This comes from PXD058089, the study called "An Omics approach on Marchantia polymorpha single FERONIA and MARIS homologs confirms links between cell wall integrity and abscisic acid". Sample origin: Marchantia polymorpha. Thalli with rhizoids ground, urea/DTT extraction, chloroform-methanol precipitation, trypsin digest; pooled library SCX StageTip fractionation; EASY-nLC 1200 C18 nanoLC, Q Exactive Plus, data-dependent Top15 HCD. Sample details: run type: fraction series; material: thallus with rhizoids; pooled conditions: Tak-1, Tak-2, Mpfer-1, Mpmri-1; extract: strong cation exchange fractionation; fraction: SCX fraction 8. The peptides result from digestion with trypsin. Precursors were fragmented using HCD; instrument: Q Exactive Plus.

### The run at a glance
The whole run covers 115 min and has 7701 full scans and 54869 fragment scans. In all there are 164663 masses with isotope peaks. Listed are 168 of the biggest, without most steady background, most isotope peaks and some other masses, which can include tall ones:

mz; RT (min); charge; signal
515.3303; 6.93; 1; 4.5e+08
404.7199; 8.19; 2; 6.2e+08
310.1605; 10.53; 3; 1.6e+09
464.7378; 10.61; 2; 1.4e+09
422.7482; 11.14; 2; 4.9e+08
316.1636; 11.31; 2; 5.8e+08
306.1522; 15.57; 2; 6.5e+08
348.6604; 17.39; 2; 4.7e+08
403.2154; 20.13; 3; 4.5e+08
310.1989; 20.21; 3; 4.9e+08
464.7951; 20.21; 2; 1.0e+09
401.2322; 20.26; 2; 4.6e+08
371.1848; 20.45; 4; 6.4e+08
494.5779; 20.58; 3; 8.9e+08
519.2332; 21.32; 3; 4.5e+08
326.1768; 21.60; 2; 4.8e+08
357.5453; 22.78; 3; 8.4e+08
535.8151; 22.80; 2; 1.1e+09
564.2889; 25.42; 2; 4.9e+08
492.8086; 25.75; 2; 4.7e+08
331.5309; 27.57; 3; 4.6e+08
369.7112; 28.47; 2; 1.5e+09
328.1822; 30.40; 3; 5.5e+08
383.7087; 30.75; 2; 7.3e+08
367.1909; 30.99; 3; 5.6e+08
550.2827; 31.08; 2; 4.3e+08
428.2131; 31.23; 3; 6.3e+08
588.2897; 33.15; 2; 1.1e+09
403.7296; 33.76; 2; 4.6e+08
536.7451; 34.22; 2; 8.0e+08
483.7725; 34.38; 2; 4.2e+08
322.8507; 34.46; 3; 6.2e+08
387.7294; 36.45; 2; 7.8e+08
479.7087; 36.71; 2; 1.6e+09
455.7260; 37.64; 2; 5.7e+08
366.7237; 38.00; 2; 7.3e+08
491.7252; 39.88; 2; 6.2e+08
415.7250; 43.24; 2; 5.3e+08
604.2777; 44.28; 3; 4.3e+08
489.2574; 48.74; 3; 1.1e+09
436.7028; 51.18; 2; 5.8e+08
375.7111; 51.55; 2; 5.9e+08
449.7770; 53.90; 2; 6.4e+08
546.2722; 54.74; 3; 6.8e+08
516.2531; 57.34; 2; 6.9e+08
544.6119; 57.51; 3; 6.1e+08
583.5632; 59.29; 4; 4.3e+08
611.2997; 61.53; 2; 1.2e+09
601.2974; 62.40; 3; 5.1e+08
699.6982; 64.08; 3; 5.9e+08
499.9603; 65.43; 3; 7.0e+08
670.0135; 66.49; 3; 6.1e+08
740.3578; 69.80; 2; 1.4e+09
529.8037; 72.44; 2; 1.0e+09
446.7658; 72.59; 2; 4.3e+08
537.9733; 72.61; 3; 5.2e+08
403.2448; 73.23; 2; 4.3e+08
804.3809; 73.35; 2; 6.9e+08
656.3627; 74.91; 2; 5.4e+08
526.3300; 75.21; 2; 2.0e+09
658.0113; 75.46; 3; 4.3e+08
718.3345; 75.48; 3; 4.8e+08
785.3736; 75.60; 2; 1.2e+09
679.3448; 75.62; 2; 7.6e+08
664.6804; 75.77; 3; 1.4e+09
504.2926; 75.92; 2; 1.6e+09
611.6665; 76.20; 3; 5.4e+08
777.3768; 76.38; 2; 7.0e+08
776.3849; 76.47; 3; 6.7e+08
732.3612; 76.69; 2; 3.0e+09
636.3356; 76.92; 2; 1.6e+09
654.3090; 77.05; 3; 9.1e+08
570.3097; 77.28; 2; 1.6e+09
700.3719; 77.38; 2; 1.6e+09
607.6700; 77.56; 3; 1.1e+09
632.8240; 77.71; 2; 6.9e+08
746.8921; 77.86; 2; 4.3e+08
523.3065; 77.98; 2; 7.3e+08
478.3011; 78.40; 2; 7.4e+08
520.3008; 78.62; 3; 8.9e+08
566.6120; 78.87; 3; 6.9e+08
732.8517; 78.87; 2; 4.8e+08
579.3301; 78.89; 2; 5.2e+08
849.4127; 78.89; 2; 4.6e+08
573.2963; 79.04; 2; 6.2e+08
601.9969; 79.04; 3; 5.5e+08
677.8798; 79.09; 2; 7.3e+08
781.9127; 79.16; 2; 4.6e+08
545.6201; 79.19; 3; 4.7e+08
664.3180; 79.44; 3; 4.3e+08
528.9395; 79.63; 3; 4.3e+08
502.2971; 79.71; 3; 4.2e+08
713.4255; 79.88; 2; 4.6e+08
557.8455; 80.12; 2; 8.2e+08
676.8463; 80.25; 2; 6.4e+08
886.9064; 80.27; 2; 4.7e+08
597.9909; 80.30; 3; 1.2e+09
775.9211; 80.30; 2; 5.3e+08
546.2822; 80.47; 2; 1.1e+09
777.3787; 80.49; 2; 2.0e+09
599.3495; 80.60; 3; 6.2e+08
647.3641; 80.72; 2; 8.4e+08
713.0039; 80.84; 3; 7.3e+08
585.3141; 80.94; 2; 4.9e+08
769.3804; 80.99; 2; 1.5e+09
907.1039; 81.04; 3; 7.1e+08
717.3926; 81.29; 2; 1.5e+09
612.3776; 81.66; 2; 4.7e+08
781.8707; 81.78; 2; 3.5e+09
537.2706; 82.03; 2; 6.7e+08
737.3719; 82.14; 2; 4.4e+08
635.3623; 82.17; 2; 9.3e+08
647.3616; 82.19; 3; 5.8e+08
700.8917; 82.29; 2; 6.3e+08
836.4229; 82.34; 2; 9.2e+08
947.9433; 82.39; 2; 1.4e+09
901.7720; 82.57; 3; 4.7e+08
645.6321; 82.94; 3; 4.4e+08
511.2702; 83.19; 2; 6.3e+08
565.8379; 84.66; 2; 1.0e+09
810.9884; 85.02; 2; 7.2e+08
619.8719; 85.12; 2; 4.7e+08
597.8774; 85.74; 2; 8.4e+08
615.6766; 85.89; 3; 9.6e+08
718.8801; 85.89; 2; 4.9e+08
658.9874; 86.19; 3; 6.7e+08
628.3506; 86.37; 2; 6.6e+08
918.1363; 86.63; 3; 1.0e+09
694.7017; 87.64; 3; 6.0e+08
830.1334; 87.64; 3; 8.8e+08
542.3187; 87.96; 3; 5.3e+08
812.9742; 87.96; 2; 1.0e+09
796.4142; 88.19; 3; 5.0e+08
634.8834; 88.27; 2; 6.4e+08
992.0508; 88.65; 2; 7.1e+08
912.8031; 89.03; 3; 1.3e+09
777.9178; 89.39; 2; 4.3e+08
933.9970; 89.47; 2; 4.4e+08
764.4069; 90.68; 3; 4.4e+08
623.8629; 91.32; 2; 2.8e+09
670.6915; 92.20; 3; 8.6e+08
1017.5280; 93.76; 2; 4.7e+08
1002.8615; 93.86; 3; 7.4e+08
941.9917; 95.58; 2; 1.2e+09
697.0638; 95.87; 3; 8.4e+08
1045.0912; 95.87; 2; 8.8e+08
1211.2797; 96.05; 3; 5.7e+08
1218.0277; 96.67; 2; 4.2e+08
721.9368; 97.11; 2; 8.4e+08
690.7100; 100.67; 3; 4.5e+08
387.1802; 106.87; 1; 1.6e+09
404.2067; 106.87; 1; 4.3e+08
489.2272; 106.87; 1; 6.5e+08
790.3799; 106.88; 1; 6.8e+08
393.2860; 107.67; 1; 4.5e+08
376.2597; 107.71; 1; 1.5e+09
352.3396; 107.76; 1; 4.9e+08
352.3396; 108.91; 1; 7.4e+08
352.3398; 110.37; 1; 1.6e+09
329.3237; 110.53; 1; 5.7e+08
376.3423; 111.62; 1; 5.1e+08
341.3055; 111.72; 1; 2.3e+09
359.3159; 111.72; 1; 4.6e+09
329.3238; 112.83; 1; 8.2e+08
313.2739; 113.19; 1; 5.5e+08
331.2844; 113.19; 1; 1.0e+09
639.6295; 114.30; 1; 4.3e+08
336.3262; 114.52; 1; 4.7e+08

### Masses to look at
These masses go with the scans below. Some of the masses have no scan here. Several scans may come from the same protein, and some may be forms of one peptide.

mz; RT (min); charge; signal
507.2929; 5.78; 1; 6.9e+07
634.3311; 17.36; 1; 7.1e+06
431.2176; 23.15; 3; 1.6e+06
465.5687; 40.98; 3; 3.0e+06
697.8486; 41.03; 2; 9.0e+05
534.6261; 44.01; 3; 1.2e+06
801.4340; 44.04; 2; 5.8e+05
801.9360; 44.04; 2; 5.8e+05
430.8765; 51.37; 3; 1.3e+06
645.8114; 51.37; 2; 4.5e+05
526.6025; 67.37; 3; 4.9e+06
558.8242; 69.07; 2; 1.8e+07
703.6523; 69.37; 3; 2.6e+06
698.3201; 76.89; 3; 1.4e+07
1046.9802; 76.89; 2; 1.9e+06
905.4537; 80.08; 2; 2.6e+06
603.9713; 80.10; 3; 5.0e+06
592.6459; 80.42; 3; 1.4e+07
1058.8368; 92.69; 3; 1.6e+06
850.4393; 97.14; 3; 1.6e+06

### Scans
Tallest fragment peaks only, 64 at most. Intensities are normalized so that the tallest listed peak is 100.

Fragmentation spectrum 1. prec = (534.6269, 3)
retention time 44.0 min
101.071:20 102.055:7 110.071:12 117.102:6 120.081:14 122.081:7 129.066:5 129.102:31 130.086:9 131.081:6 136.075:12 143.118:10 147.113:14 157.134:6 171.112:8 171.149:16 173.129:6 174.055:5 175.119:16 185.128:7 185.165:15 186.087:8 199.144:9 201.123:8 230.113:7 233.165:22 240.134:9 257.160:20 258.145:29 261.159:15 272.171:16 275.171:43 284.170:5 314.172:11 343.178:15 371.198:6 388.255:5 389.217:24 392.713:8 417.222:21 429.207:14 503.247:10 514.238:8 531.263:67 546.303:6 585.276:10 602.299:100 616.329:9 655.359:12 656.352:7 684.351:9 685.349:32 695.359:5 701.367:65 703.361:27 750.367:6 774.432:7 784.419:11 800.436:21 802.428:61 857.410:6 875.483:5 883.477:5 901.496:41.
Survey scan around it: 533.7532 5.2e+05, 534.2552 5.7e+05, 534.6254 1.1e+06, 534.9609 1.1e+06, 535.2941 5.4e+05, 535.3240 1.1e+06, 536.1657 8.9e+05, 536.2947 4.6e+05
Best hit: KASSEISVVVANGNAR (prob. 0.99)
Assigned peaks: 102.055 is imm(E) | 143.118 is int(VA-CO) | 171.112 is int(VA) | 171.149 is int(VV-CO) | 173.129 is int(IS-CO) | 175.119 is y1 | 186.087 is int(AN) | 199.144 is int(VV) | 201.123 is int(IS) | 392.713 is b8-H2O++ | 417.222 is y4 | 503.247 is b5 | 514.238 is y5-NH3 | 531.263 is y5 | 585.276 is y6-NH3 | 602.299 is y6 | 616.329 is b6 | 685.349 is b7-H2O | 701.367 is y7 | 703.361 is b7 | 774.432 is a8 | 784.419 is b8-H2O | 800.436 is y8 | 802.428 is b8 | 901.496 is b9

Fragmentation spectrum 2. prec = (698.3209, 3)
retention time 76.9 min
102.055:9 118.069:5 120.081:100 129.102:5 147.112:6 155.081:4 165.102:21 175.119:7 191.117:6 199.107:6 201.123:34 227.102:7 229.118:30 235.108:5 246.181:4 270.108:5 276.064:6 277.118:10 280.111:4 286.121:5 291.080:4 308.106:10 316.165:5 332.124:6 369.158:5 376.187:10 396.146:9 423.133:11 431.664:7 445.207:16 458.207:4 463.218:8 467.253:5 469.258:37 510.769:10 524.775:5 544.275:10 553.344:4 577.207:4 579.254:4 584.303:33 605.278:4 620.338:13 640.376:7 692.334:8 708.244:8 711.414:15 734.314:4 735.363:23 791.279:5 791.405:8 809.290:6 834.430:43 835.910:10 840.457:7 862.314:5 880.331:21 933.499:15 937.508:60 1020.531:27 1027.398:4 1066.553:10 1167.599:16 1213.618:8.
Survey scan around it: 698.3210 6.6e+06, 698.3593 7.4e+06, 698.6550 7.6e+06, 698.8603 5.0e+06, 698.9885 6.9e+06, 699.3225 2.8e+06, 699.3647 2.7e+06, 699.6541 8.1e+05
Best hit: FC[+57.0215]DPGMTAFEPEASGHLVK (prob. 0.99)
Assigned peaks: 102.055 is imm(E) | 120.081 is imm(F) | 129.102 is y1-H2O | 147.112 is y1 | 155.081 is int(PG) | 199.107 is int(EP-CO) | 227.102 is int(EP) | 246.181 is y2 | 270.108 is int(DPG) | 276.064 is int(C[+57.0215]D) | 277.118 is int(FE) | 280.111 is a2 | 286.121 is int(PGM) | 308.106 is b2 | 423.133 is b3 | 445.207 is int(AFEP) | 458.207 is int(PGMTA) | 469.258 is y9++ | 524.775 is y10-H2O++ | 553.344 is y5 | 577.207 is b5 | 579.254 is int(PEASGH) | 605.278 is int(PGMTAF) | 640.376 is y6 | 708.244 is b6 | 711.414 is y7 | 791.279 is b7-H2O | 809.290 is b7 | 835.910 is y16++ | 840.457 is y8 | 862.314 is b8-H2O | 880.331 is b8 | 937.508 is y9 | 1027.398 is b9 | 1066.553 is y10 | 1213.618 is y11

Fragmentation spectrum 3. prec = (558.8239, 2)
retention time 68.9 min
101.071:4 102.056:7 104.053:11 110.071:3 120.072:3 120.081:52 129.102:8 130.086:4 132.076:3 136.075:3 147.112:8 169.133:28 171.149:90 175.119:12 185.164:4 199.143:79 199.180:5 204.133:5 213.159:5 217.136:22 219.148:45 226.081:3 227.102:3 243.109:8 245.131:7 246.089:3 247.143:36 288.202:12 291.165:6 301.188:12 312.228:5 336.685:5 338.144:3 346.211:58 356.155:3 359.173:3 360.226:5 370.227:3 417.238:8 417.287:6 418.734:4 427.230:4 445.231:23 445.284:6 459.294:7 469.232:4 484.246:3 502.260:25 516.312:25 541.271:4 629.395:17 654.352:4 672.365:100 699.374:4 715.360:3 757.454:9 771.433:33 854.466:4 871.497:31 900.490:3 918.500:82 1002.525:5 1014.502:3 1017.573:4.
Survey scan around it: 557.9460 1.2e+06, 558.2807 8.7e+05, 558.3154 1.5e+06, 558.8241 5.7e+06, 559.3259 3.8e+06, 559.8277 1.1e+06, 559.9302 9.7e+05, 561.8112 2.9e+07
Best hit: VVFVLGGPGSGK (prob. 0.99)
Assigned peaks: 120.081 is imm(F) | 129.102 is y1-H2O | 130.086 is y1-NH3 | 147.112 is y1 | 171.149 is a2 | 185.164 is int(VL-CO) | 199.143 is b2 | 204.133 is y2 | 213.159 is int(VL) | 219.148 is int(VF-CO) | 247.143 is int(VF) | 291.165 is y3 | 336.685 is y8++ | 346.211 is b3 | 360.226 is int(FVL) | 417.287 is a4 | 427.230 is y5-H2O | 445.284 is b4 | 459.294 is int(VFVL) | 484.246 is y6-H2O | 502.260 is y6 | 541.271 is y7-H2O | 654.352 is y8-H2O | 672.365 is y8 | 771.433 is y9 | 900.490 is y10-H2O | 918.500 is y10 | 1017.573 is y11

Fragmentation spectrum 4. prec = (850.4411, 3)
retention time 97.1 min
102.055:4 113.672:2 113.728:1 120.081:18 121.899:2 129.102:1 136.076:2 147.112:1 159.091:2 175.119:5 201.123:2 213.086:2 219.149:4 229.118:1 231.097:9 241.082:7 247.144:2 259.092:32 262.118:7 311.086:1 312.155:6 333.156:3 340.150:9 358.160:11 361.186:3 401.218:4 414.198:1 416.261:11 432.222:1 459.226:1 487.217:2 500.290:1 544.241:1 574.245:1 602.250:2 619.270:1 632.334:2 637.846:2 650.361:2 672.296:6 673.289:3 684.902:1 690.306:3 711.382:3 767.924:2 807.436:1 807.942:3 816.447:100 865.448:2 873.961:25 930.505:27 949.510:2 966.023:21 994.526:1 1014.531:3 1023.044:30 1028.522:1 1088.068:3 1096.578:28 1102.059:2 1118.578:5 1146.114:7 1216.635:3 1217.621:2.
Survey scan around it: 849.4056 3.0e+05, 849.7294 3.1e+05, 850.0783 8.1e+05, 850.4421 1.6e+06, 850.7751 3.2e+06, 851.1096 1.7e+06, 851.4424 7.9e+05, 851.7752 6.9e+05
Best hit: EEVFNAIDPLFRPFLETDLQR (prob. 0.99)
Assigned peaks: 102.055 is a1 | 120.081 is imm(F) | 175.119 is y1 | 201.123 is int(EV-CO) | 213.086 is int(DP) | 219.149 is int(VF-CO) | 229.118 is int(EV) | 231.097 is a2 | 241.082 is b2-H2O | 247.144 is int(VF) | 259.092 is b2 | 262.118 is int(FN) | 333.156 is int(FNA) | 340.150 is b3-H2O | 358.160 is b3 | 361.186 is int(VFN) | 414.198 is int(NAID) | 416.261 is y3 | 432.222 is int(VFNA) | 487.217 is b4-H2O | 602.250 is b5-NH3 | 619.270 is b5 | 632.334 is y5 | 637.846 is y10++ | 672.296 is b6-H2O | 673.289 is b6-NH3 | 690.306 is b6 | 711.382 is y11++ | 767.924 is y12++ | 807.436 is y13-H2O++ | 807.942 is y13-NH3++ | 816.447 is y13++ | 865.448 is y14-NH3++ | 873.961 is y14++ | 930.505 is y15++ | 966.023 is y16++ | 1014.531 is y17-NH3++ | 1023.044 is y17++ | 1088.068 is y18-NH3++ | 1096.578 is y18++ | 1118.578 is y9 | 1146.114 is y19++

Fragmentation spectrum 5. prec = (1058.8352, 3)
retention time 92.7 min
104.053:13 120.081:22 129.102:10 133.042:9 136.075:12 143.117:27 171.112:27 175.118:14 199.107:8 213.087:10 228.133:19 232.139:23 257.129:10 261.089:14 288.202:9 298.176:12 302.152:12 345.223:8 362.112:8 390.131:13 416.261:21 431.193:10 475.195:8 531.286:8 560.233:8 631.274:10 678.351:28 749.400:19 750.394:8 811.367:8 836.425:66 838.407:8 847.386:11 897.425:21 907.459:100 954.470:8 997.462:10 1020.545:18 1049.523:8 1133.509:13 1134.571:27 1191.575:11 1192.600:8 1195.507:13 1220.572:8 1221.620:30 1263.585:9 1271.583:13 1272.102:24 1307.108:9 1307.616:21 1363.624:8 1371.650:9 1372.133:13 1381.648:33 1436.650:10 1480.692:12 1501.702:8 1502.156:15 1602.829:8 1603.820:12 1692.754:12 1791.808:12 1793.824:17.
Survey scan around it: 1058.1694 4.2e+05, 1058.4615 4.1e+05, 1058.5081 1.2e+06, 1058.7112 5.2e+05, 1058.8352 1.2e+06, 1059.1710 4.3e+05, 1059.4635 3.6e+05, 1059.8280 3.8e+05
Best hit: AVMEEAC[+57.0215]GPLHPDTLAVC[+57.0215]SNLASAFDALGR picked at isotope +2 (prob. 0.99)
Assigned peaks: 104.053 is imm(M) | 120.081 is imm(F) | 133.042 is imm(C(cam)) | 143.117 is a2 | 171.112 is b2 | 175.118 is y1 | 213.087 is int(PD) | 228.133 is int(NL) | 232.139 is y2 | 261.089 is int(ME) | 302.152 is b3 | 345.223 is y3 | 362.112 is int(C[+57.0215]SN) | 390.131 is int(MEE) | 416.261 is y4 | 431.193 is b4 | 475.195 is int(C[+57.0215]SNL) | 531.286 is y5 | 560.233 is b5 | 631.274 is b6 | 678.351 is y6 | 749.400 is y7 | 811.367 is b15++ | 836.425 is y8 | 907.459 is y9 | 1020.545 is y10 | 1133.509 is b21++ | 1134.571 is y11 | 1191.575 is y23++ | 1195.507 is b11 | 1221.620 is y12 | 1307.108 is y25++ | 1307.616 is y25++ iso1 | 1363.624 is y13-H2O | 1371.650 is y26++ | 1381.648 is y13 | 1480.692 is y14 | 1501.702 is y28++ | 1692.754 is b16 | 1791.808 is b17

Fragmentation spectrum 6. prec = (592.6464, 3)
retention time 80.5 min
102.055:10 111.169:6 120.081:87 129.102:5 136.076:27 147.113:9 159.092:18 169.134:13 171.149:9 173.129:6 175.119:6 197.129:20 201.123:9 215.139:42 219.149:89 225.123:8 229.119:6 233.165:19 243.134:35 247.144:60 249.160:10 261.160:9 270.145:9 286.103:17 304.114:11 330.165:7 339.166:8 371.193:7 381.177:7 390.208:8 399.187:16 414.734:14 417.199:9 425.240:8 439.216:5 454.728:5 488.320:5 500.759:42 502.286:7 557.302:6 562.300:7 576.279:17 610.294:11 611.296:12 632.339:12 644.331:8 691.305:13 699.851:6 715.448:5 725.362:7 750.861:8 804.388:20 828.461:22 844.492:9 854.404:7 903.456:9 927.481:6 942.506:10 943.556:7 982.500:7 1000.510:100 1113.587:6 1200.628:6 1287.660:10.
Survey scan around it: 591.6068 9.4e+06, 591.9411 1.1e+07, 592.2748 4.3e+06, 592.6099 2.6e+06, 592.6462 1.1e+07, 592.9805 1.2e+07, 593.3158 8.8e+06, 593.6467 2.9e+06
Best hit: VFIESSLPVIDHYEK (prob. 0.99)
Assigned peaks: 102.055 is imm(E) | 120.081 is imm(F) | 129.102 is y1-H2O | 136.076 is imm(Y) | 147.113 is y1 | 169.134 is int(PV-CO) | 173.129 is int(SL-CO) | 197.129 is int(PV) | 201.123 is int(SL) | 219.149 is a2 | 229.119 is int(ID) | 233.165 is int(FI-CO) | 247.144 is b2 | 261.160 is int(FI) | 286.103 is int(ESS-H2O) | 304.114 is int(ESS) | 330.165 is int(IES) | 417.199 is int(IESS) | 425.240 is int(PVID) | 439.216 is y3 | 500.759 is y8++ | 557.302 is y9++ | 562.300 is int(PVIDH) | 576.279 is y4 | 644.331 is y11++ | 691.305 is y5 | 699.851 is y12-H2O++ | 725.362 is int(PVIDHY) | 804.388 is y6 | 903.456 is y7 | 982.500 is y8-H2O | 1000.510 is y8 | 1113.587 is y9 | 1287.660 is y11
Probable second peptide in the scan: ELNPVWDLAK, charge 2, m/z 592.82; its peaks: 243.134 is b2 | 632.339 is y5 | 828.461 is y7 | 854.404 is b7 | 942.506 is y8

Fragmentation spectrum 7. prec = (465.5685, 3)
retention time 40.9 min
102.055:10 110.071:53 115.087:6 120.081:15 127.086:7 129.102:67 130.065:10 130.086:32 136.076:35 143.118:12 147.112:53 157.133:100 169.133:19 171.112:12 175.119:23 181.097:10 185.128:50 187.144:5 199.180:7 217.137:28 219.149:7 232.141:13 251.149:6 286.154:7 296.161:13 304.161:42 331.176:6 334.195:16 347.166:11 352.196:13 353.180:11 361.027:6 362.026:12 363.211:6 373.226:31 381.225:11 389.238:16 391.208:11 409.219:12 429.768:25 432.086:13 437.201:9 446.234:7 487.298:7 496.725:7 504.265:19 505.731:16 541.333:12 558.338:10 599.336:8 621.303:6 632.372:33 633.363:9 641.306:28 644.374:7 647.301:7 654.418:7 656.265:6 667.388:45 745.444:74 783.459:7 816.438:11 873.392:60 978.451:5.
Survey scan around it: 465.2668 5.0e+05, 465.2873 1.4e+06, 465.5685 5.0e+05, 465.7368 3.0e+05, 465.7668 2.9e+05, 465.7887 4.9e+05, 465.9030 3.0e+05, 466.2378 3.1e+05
Best hit: LGTIHPEVEDER (prob. 0.99)
Assigned peaks: 102.055 is imm(E) | 110.071 is imm(H) | 143.118 is a2 | 171.112 is b2 | 175.119 is y1 | 286.154 is y2-H2O | 304.161 is y2 | 352.196 is int(TIH) | 409.219 is int(GTIH) | 437.201 is y7++ | 496.725 is y8-H2O++ | 505.731 is y8++ | 641.306 is y11++ | 647.301 is y5 | 873.392 is y7
Probable second peptide in the scan: ALLKDLEK, charge 2, m/z 465.29; its peaks: 147.112 is y1 | 185.128 is b2 | 389.238 is y3 | 504.265 is y4 | 541.333 is b5 | 654.418 is b6 | 745.444 is y6 | 783.459 is b7

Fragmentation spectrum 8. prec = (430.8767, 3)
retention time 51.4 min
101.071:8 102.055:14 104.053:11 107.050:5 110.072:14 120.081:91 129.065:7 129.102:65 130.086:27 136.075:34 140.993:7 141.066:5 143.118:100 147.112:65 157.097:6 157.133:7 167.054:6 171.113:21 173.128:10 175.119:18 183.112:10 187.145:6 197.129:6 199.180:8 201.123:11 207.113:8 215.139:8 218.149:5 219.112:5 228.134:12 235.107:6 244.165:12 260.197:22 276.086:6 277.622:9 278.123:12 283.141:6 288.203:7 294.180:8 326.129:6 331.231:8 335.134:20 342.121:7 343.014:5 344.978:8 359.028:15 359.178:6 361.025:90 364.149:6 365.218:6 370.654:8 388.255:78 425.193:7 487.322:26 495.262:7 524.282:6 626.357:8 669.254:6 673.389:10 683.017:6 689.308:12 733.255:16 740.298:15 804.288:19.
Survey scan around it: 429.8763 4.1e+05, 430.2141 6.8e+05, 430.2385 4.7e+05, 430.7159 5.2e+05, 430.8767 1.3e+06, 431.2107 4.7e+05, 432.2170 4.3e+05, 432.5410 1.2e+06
Best hit: M[+15.9949]GHFEDAVGALK (prob. 0.99)
Assigned peaks: 102.055 is imm(E) | 104.053 is imm(M) | 110.072 is imm(H) | 120.081 is imm(F) | 129.102 is y1-H2O | 130.086 is y1-NH3 | 141.066 is b2-CH4SO | 147.112 is y1 | 228.134 is int(AVG) | 244.165 is y5++ | 260.197 is y2 | 278.123 is b3-CH4SO | 331.231 is y3 | 342.121 is b3 | 388.255 is y4 | 425.193 is precursor-NH3+++ | 487.322 is y5 | 673.389 is y7 | 733.255 is b6 | 740.298 is b7-CH4SO | 804.288 is b7

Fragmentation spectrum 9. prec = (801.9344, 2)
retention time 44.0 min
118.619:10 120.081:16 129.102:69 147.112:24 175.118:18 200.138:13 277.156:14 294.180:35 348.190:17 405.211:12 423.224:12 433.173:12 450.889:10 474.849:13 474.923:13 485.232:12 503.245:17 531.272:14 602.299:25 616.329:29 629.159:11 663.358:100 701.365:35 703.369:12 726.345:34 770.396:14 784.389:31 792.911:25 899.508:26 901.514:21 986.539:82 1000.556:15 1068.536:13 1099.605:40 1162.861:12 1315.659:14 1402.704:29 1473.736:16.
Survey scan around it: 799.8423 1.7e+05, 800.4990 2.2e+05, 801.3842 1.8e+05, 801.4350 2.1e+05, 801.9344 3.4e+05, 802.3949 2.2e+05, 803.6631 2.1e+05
Best hit: KASSEISVVVANGNAR picked at isotope +1 (prob. 0.99)
Assigned peaks: 175.118 is y1 | 200.138 is b2 | 485.232 is b5-H2O | 503.245 is b5 | 531.272 is y5 | 602.299 is y6 | 616.329 is b6 | 701.365 is y7 | 703.369 is b7 | 792.911 is precursor-NH3++ | 899.508 is y9 | 901.514 is b9 | 986.539 is y10 | 1000.556 is b10 | 1099.605 is y11 | 1402.704 is y14 | 1473.736 is y15

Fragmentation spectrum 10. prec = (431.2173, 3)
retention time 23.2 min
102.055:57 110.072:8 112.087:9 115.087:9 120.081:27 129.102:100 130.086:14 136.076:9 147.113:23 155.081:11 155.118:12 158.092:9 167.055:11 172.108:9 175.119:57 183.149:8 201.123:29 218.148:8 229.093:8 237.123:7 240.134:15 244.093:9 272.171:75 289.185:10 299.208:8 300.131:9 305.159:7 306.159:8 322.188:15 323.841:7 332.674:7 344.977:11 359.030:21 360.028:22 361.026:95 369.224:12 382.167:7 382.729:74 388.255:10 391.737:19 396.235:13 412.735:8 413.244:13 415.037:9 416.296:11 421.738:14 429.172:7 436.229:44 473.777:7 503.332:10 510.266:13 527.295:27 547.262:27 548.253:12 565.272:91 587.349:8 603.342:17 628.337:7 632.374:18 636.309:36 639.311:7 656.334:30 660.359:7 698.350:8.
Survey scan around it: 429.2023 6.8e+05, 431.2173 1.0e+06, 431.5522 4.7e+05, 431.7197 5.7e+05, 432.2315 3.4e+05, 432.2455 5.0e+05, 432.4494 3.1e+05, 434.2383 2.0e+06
Best hit: KVAGGNEAENFR (prob. 0.99)
Assigned peaks: 102.055 is imm(E) | 112.087 is imm(R-NH3) | 120.081 is imm(F) | 158.092 is y1-NH3 | 175.119 is y1 | 229.093 is int(GGN) | 299.208 is b3 | 300.131 is int(AGGN) | 305.159 is y2-NH3 | 322.188 is y2 | 413.244 is b5 | 436.229 is y3 | 510.266 is b6-NH3 | 527.295 is b6 | 547.262 is y4-H2O | 548.253 is y4-NH3 | 565.272 is y4 | 628.337 is a7 | 636.309 is y5 | 639.311 is b7-NH3 | 656.334 is b7

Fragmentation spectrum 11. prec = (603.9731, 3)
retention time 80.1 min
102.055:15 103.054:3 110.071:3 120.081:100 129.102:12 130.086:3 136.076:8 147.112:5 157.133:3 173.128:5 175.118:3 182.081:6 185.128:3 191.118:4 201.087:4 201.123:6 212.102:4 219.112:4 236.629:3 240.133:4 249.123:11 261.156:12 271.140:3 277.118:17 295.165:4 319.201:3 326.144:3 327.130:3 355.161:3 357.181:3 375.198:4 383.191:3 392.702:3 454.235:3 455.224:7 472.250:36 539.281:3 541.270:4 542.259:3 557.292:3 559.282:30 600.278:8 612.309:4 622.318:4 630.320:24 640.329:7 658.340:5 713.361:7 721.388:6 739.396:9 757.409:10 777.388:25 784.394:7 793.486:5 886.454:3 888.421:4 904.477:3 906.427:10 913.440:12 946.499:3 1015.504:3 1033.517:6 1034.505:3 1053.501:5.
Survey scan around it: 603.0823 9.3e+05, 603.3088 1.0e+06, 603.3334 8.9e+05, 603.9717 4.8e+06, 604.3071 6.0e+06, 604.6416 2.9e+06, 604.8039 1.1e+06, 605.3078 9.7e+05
Best hit: EKDLATVFEFASPNNK (prob. 0.99)
Assigned peaks: 102.055 is a1 | 120.081 is imm(F) | 129.102 is y1-H2O | 130.086 is y1-NH3 | 147.112 is y1 | 157.133 is int(LA-CO) | 173.128 is int(TV-CO) | 185.128 is int(LA) | 191.118 is int(FA-CO) | 201.123 is int(TV) | 212.102 is int(PN) | 219.112 is int(FA) | 236.629 is y4++ | 240.133 is b2-H2O | 249.123 is int(FE-CO) | 261.156 is y2 | 271.140 is y5-H2O++ | 277.118 is int(FE) | 326.144 is int(PNN) | 355.161 is b3-H2O | 375.198 is y3 | 455.224 is y4-NH3 | 472.250 is y4 | 539.281 is b5-H2O | 541.270 is y5-H2O | 542.259 is y5-NH3 | 557.292 is b5 | 559.282 is y5 | 612.309 is y6-H2O | 630.320 is y6 | 640.329 is b6-H2O | 658.340 is b6 | 739.396 is b7-H2O | 757.409 is b7 | 777.388 is y7 | 888.421 is y8-H2O | 904.477 is b8 | 906.427 is y8 | 1015.504 is b9-H2O | 1033.517 is b9 | 1053.501 is y9

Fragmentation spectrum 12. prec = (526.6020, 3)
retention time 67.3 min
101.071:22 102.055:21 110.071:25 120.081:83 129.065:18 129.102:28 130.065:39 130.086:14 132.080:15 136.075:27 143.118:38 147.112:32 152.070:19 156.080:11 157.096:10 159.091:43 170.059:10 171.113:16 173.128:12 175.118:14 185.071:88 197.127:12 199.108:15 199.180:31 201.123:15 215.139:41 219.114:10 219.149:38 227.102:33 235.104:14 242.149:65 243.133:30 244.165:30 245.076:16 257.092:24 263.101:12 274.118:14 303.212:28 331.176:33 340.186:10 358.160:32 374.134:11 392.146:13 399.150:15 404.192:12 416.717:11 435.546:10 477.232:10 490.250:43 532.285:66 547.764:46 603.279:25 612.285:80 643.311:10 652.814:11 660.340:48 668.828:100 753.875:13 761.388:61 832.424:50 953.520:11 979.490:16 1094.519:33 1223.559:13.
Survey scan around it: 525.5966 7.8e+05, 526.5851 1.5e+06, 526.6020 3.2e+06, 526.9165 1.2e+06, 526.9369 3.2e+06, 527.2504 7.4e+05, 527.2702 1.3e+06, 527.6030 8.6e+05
Best hit: AGILEDFATQGGDRK (prob. 0.99)
Assigned peaks: 101.071 is a2 | 102.055 is imm(E) | 120.081 is imm(F) | 129.065 is b2 | 129.102 is y1-H2O | 130.086 is y1-NH3 | 143.118 is int(GI-CO) | 147.112 is y1 | 171.113 is int(GI) | 215.139 is int(LE-CO) | 219.114 is int(FA) | 242.149 is b3 | 243.133 is int(LE) | 245.076 is int(ED) | 263.101 is int(DF) | 303.212 is y2 | 358.160 is int(LED) | 374.134 is int(EDF-H2O) | 392.146 is int(EDF) | 416.717 is y8++ | 490.250 is y9++ | 532.285 is y5 | 547.764 is y10++ | 603.279 is y11-H2O++ | 612.285 is y11++ | 643.311 is y6-NH3 | 660.340 is y6 | 668.828 is y12++ | 753.875 is y14++ | 761.388 is y7 | 832.424 is y8 | 979.490 is y9 | 1094.519 is y10 | 1223.559 is y11

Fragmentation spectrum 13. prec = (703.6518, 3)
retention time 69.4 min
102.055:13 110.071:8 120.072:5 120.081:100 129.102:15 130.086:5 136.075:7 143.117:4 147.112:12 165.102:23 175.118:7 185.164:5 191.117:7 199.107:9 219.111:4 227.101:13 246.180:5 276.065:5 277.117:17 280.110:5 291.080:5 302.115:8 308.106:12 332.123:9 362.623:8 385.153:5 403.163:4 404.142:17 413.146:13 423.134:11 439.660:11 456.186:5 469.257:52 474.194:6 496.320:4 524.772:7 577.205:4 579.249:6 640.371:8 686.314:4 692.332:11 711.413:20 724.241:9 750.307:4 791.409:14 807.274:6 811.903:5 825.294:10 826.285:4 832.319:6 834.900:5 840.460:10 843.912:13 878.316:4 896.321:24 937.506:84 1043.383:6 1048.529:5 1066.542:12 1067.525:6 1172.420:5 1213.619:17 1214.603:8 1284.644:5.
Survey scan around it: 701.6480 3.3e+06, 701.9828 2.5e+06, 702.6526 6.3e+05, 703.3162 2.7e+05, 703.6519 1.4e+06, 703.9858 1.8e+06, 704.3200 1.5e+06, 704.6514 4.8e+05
Relative to scan 2, this peptide measures about 15.99 Da heavier. Recurring here: that scan's y2, y6, y7, y8, y9, y9++, y10 and y11. Moved by the same mass, divided by the ion's charge: scan 2's b6 to 724.241, b7 to 825.294, b8 to 896.321, b9 to 1043.383, y16++ to 843.912.
Best hit: FC[+57.0215]DPGM[+15.9949]TAFEPEASGHLVK (prob. 0.99)
Assigned peaks: 102.055 is imm(E) | 110.071 is imm(H) | 120.081 is imm(F) | 129.102 is y1-H2O | 130.086 is y1-NH3 | 147.112 is y1 | 191.117 is int(AF-CO) | 199.107 is int(EP-CO) | 219.111 is int(AF) | 227.101 is int(EP) | 246.180 is y2 | 276.065 is int(C[+57.0215]D) | 277.117 is int(FE) | 280.110 is a2 | 302.115 is int(PGM[+15.9949]) | 308.106 is b2 | 403.163 is int(PGM[+15.9949]T) | 423.134 is b3 | 469.257 is y9++ | 496.320 is y4 | 524.772 is y10-H2O++ | 577.205 is b5 | 579.249 is int(PEASGH) | 640.371 is y6 | 711.413 is y7 | 724.241 is b6 | 807.274 is b7-H2O | 811.903 is y16-CH4SO++ | 825.294 is b7 | 834.900 is y16-H2O++ | 840.460 is y8 | 843.912 is y16++ | 878.316 is b8-H2O | 896.321 is b8 | 937.506 is y9 | 1043.383 is b9 | 1048.529 is y10-H2O | 1066.542 is y10 | 1172.420 is b10 | 1213.619 is y11 | 1284.644 is y12

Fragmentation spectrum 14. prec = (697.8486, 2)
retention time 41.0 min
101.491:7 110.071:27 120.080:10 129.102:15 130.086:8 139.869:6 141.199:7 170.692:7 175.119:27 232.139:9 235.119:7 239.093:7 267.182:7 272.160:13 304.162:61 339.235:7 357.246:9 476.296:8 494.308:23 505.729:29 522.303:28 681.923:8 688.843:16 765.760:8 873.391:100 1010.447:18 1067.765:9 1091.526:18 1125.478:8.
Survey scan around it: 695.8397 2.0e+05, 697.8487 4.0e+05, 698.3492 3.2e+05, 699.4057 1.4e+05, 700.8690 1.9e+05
Same neutral mass as scan 7, at another charge and at about the same time. Recurring here: scan 7's y1, y2, y7 and y8++.
Best hit: LGTIHPEVEDER (prob. 0.90)
Assigned peaks: 110.071 is imm(H) | 175.119 is y1 | 235.119 is int(HP) | 272.160 is b3 | 304.162 is y2 | 494.308 is a5 | 505.729 is y8++ | 522.303 is b5 | 688.843 is precursor-H2O++ | 873.391 is y7 | 1010.447 is y8 | 1091.526 is b10

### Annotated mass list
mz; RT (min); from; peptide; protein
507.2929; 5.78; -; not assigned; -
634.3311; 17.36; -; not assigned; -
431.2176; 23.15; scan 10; KVAGGNEAENFR; UMP-CMP kinase (A0A176WCD6)
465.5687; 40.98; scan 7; LGTIHPEVEDER; MalT-like TPR region domain-containing protein (A0A176WC15)
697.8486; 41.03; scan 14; LGTIHPEVEDER; MalT-like TPR region domain-containing protein (A0A176WC15)
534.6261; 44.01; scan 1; KASSEISVVVANGNAR; MalT-like TPR region domain-containing protein (A0A176WC15)
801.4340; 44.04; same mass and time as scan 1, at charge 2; KASSEISVVVANGNAR; MalT-like TPR region domain-containing protein (A0A176WC15)
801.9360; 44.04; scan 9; KASSEISVVVANGNAR picked at isotope +1; MalT-like TPR region domain-containing protein (A0A176WC15)
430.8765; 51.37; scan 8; M[+15.9949]GHFEDAVGALK; MalT-like TPR region domain-containing protein (A0A176WC15)
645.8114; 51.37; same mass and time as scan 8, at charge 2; M[+15.9949]GHFEDAVGALK; MalT-like TPR region domain-containing protein (A0A176WC15)
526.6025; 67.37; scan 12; AGILEDFATQGGDRK; Tubulin gamma chain (A0A176WLS3)
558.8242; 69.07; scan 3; VVFVLGGPGSGK; UMP-CMP kinase (A0A176WCD6)
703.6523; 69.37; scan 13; FC[+57.0215]DPGM[+15.9949]TAFEPEASGHLVK; UMP-CMP kinase (A0A176WCD6)
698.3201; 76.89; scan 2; FC[+57.0215]DPGMTAFEPEASGHLVK; UMP-CMP kinase (A0A176WCD6)
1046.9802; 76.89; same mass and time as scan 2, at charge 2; FC[+57.0215]DPGMTAFEPEASGHLVK; UMP-CMP kinase (A0A176WCD6)
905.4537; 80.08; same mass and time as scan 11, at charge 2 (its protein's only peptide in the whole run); EKDLATVFEFASPNNK; Uncharacterized protein (A0A176VVI0) (rests on one peptide)
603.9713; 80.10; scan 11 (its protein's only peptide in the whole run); EKDLATVFEFASPNNK; Uncharacterized protein (A0A176VVI0) (rests on one peptide)
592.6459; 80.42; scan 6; VFIESSLPVIDHYEK; UMP-CMP kinase (A0A176WCD6)
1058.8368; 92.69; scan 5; AVMEEAC[+57.0215]GPLHPDTLAVC[+57.0215]SNLASAFDALGR picked at isotope +2; MalT-like TPR region domain-containing protein (A0A176WC15)
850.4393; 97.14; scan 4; EEVFNAIDPLFRPFLETDLQR; UMP-CMP kinase (A0A176WCD6)

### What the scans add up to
- Scans 1, 5, 7, 8, 9 and 14: 4 peptides of MalT-like TPR region domain-containing protein (AXG93_4295s1260, A0A176WC15). These scans cover residues 31-46, 197-208, 535-564 and 583-594 of its 668 residues.
- Scans 2, 3, 4, 6, 10 and 13: 5 peptides of UMP-CMP kinase (AXG93_2265s1060, A0A176WCD6). These scans cover residues 116-127, 255-269, 283-303, 323-341 and 353-364 of its 555 residues.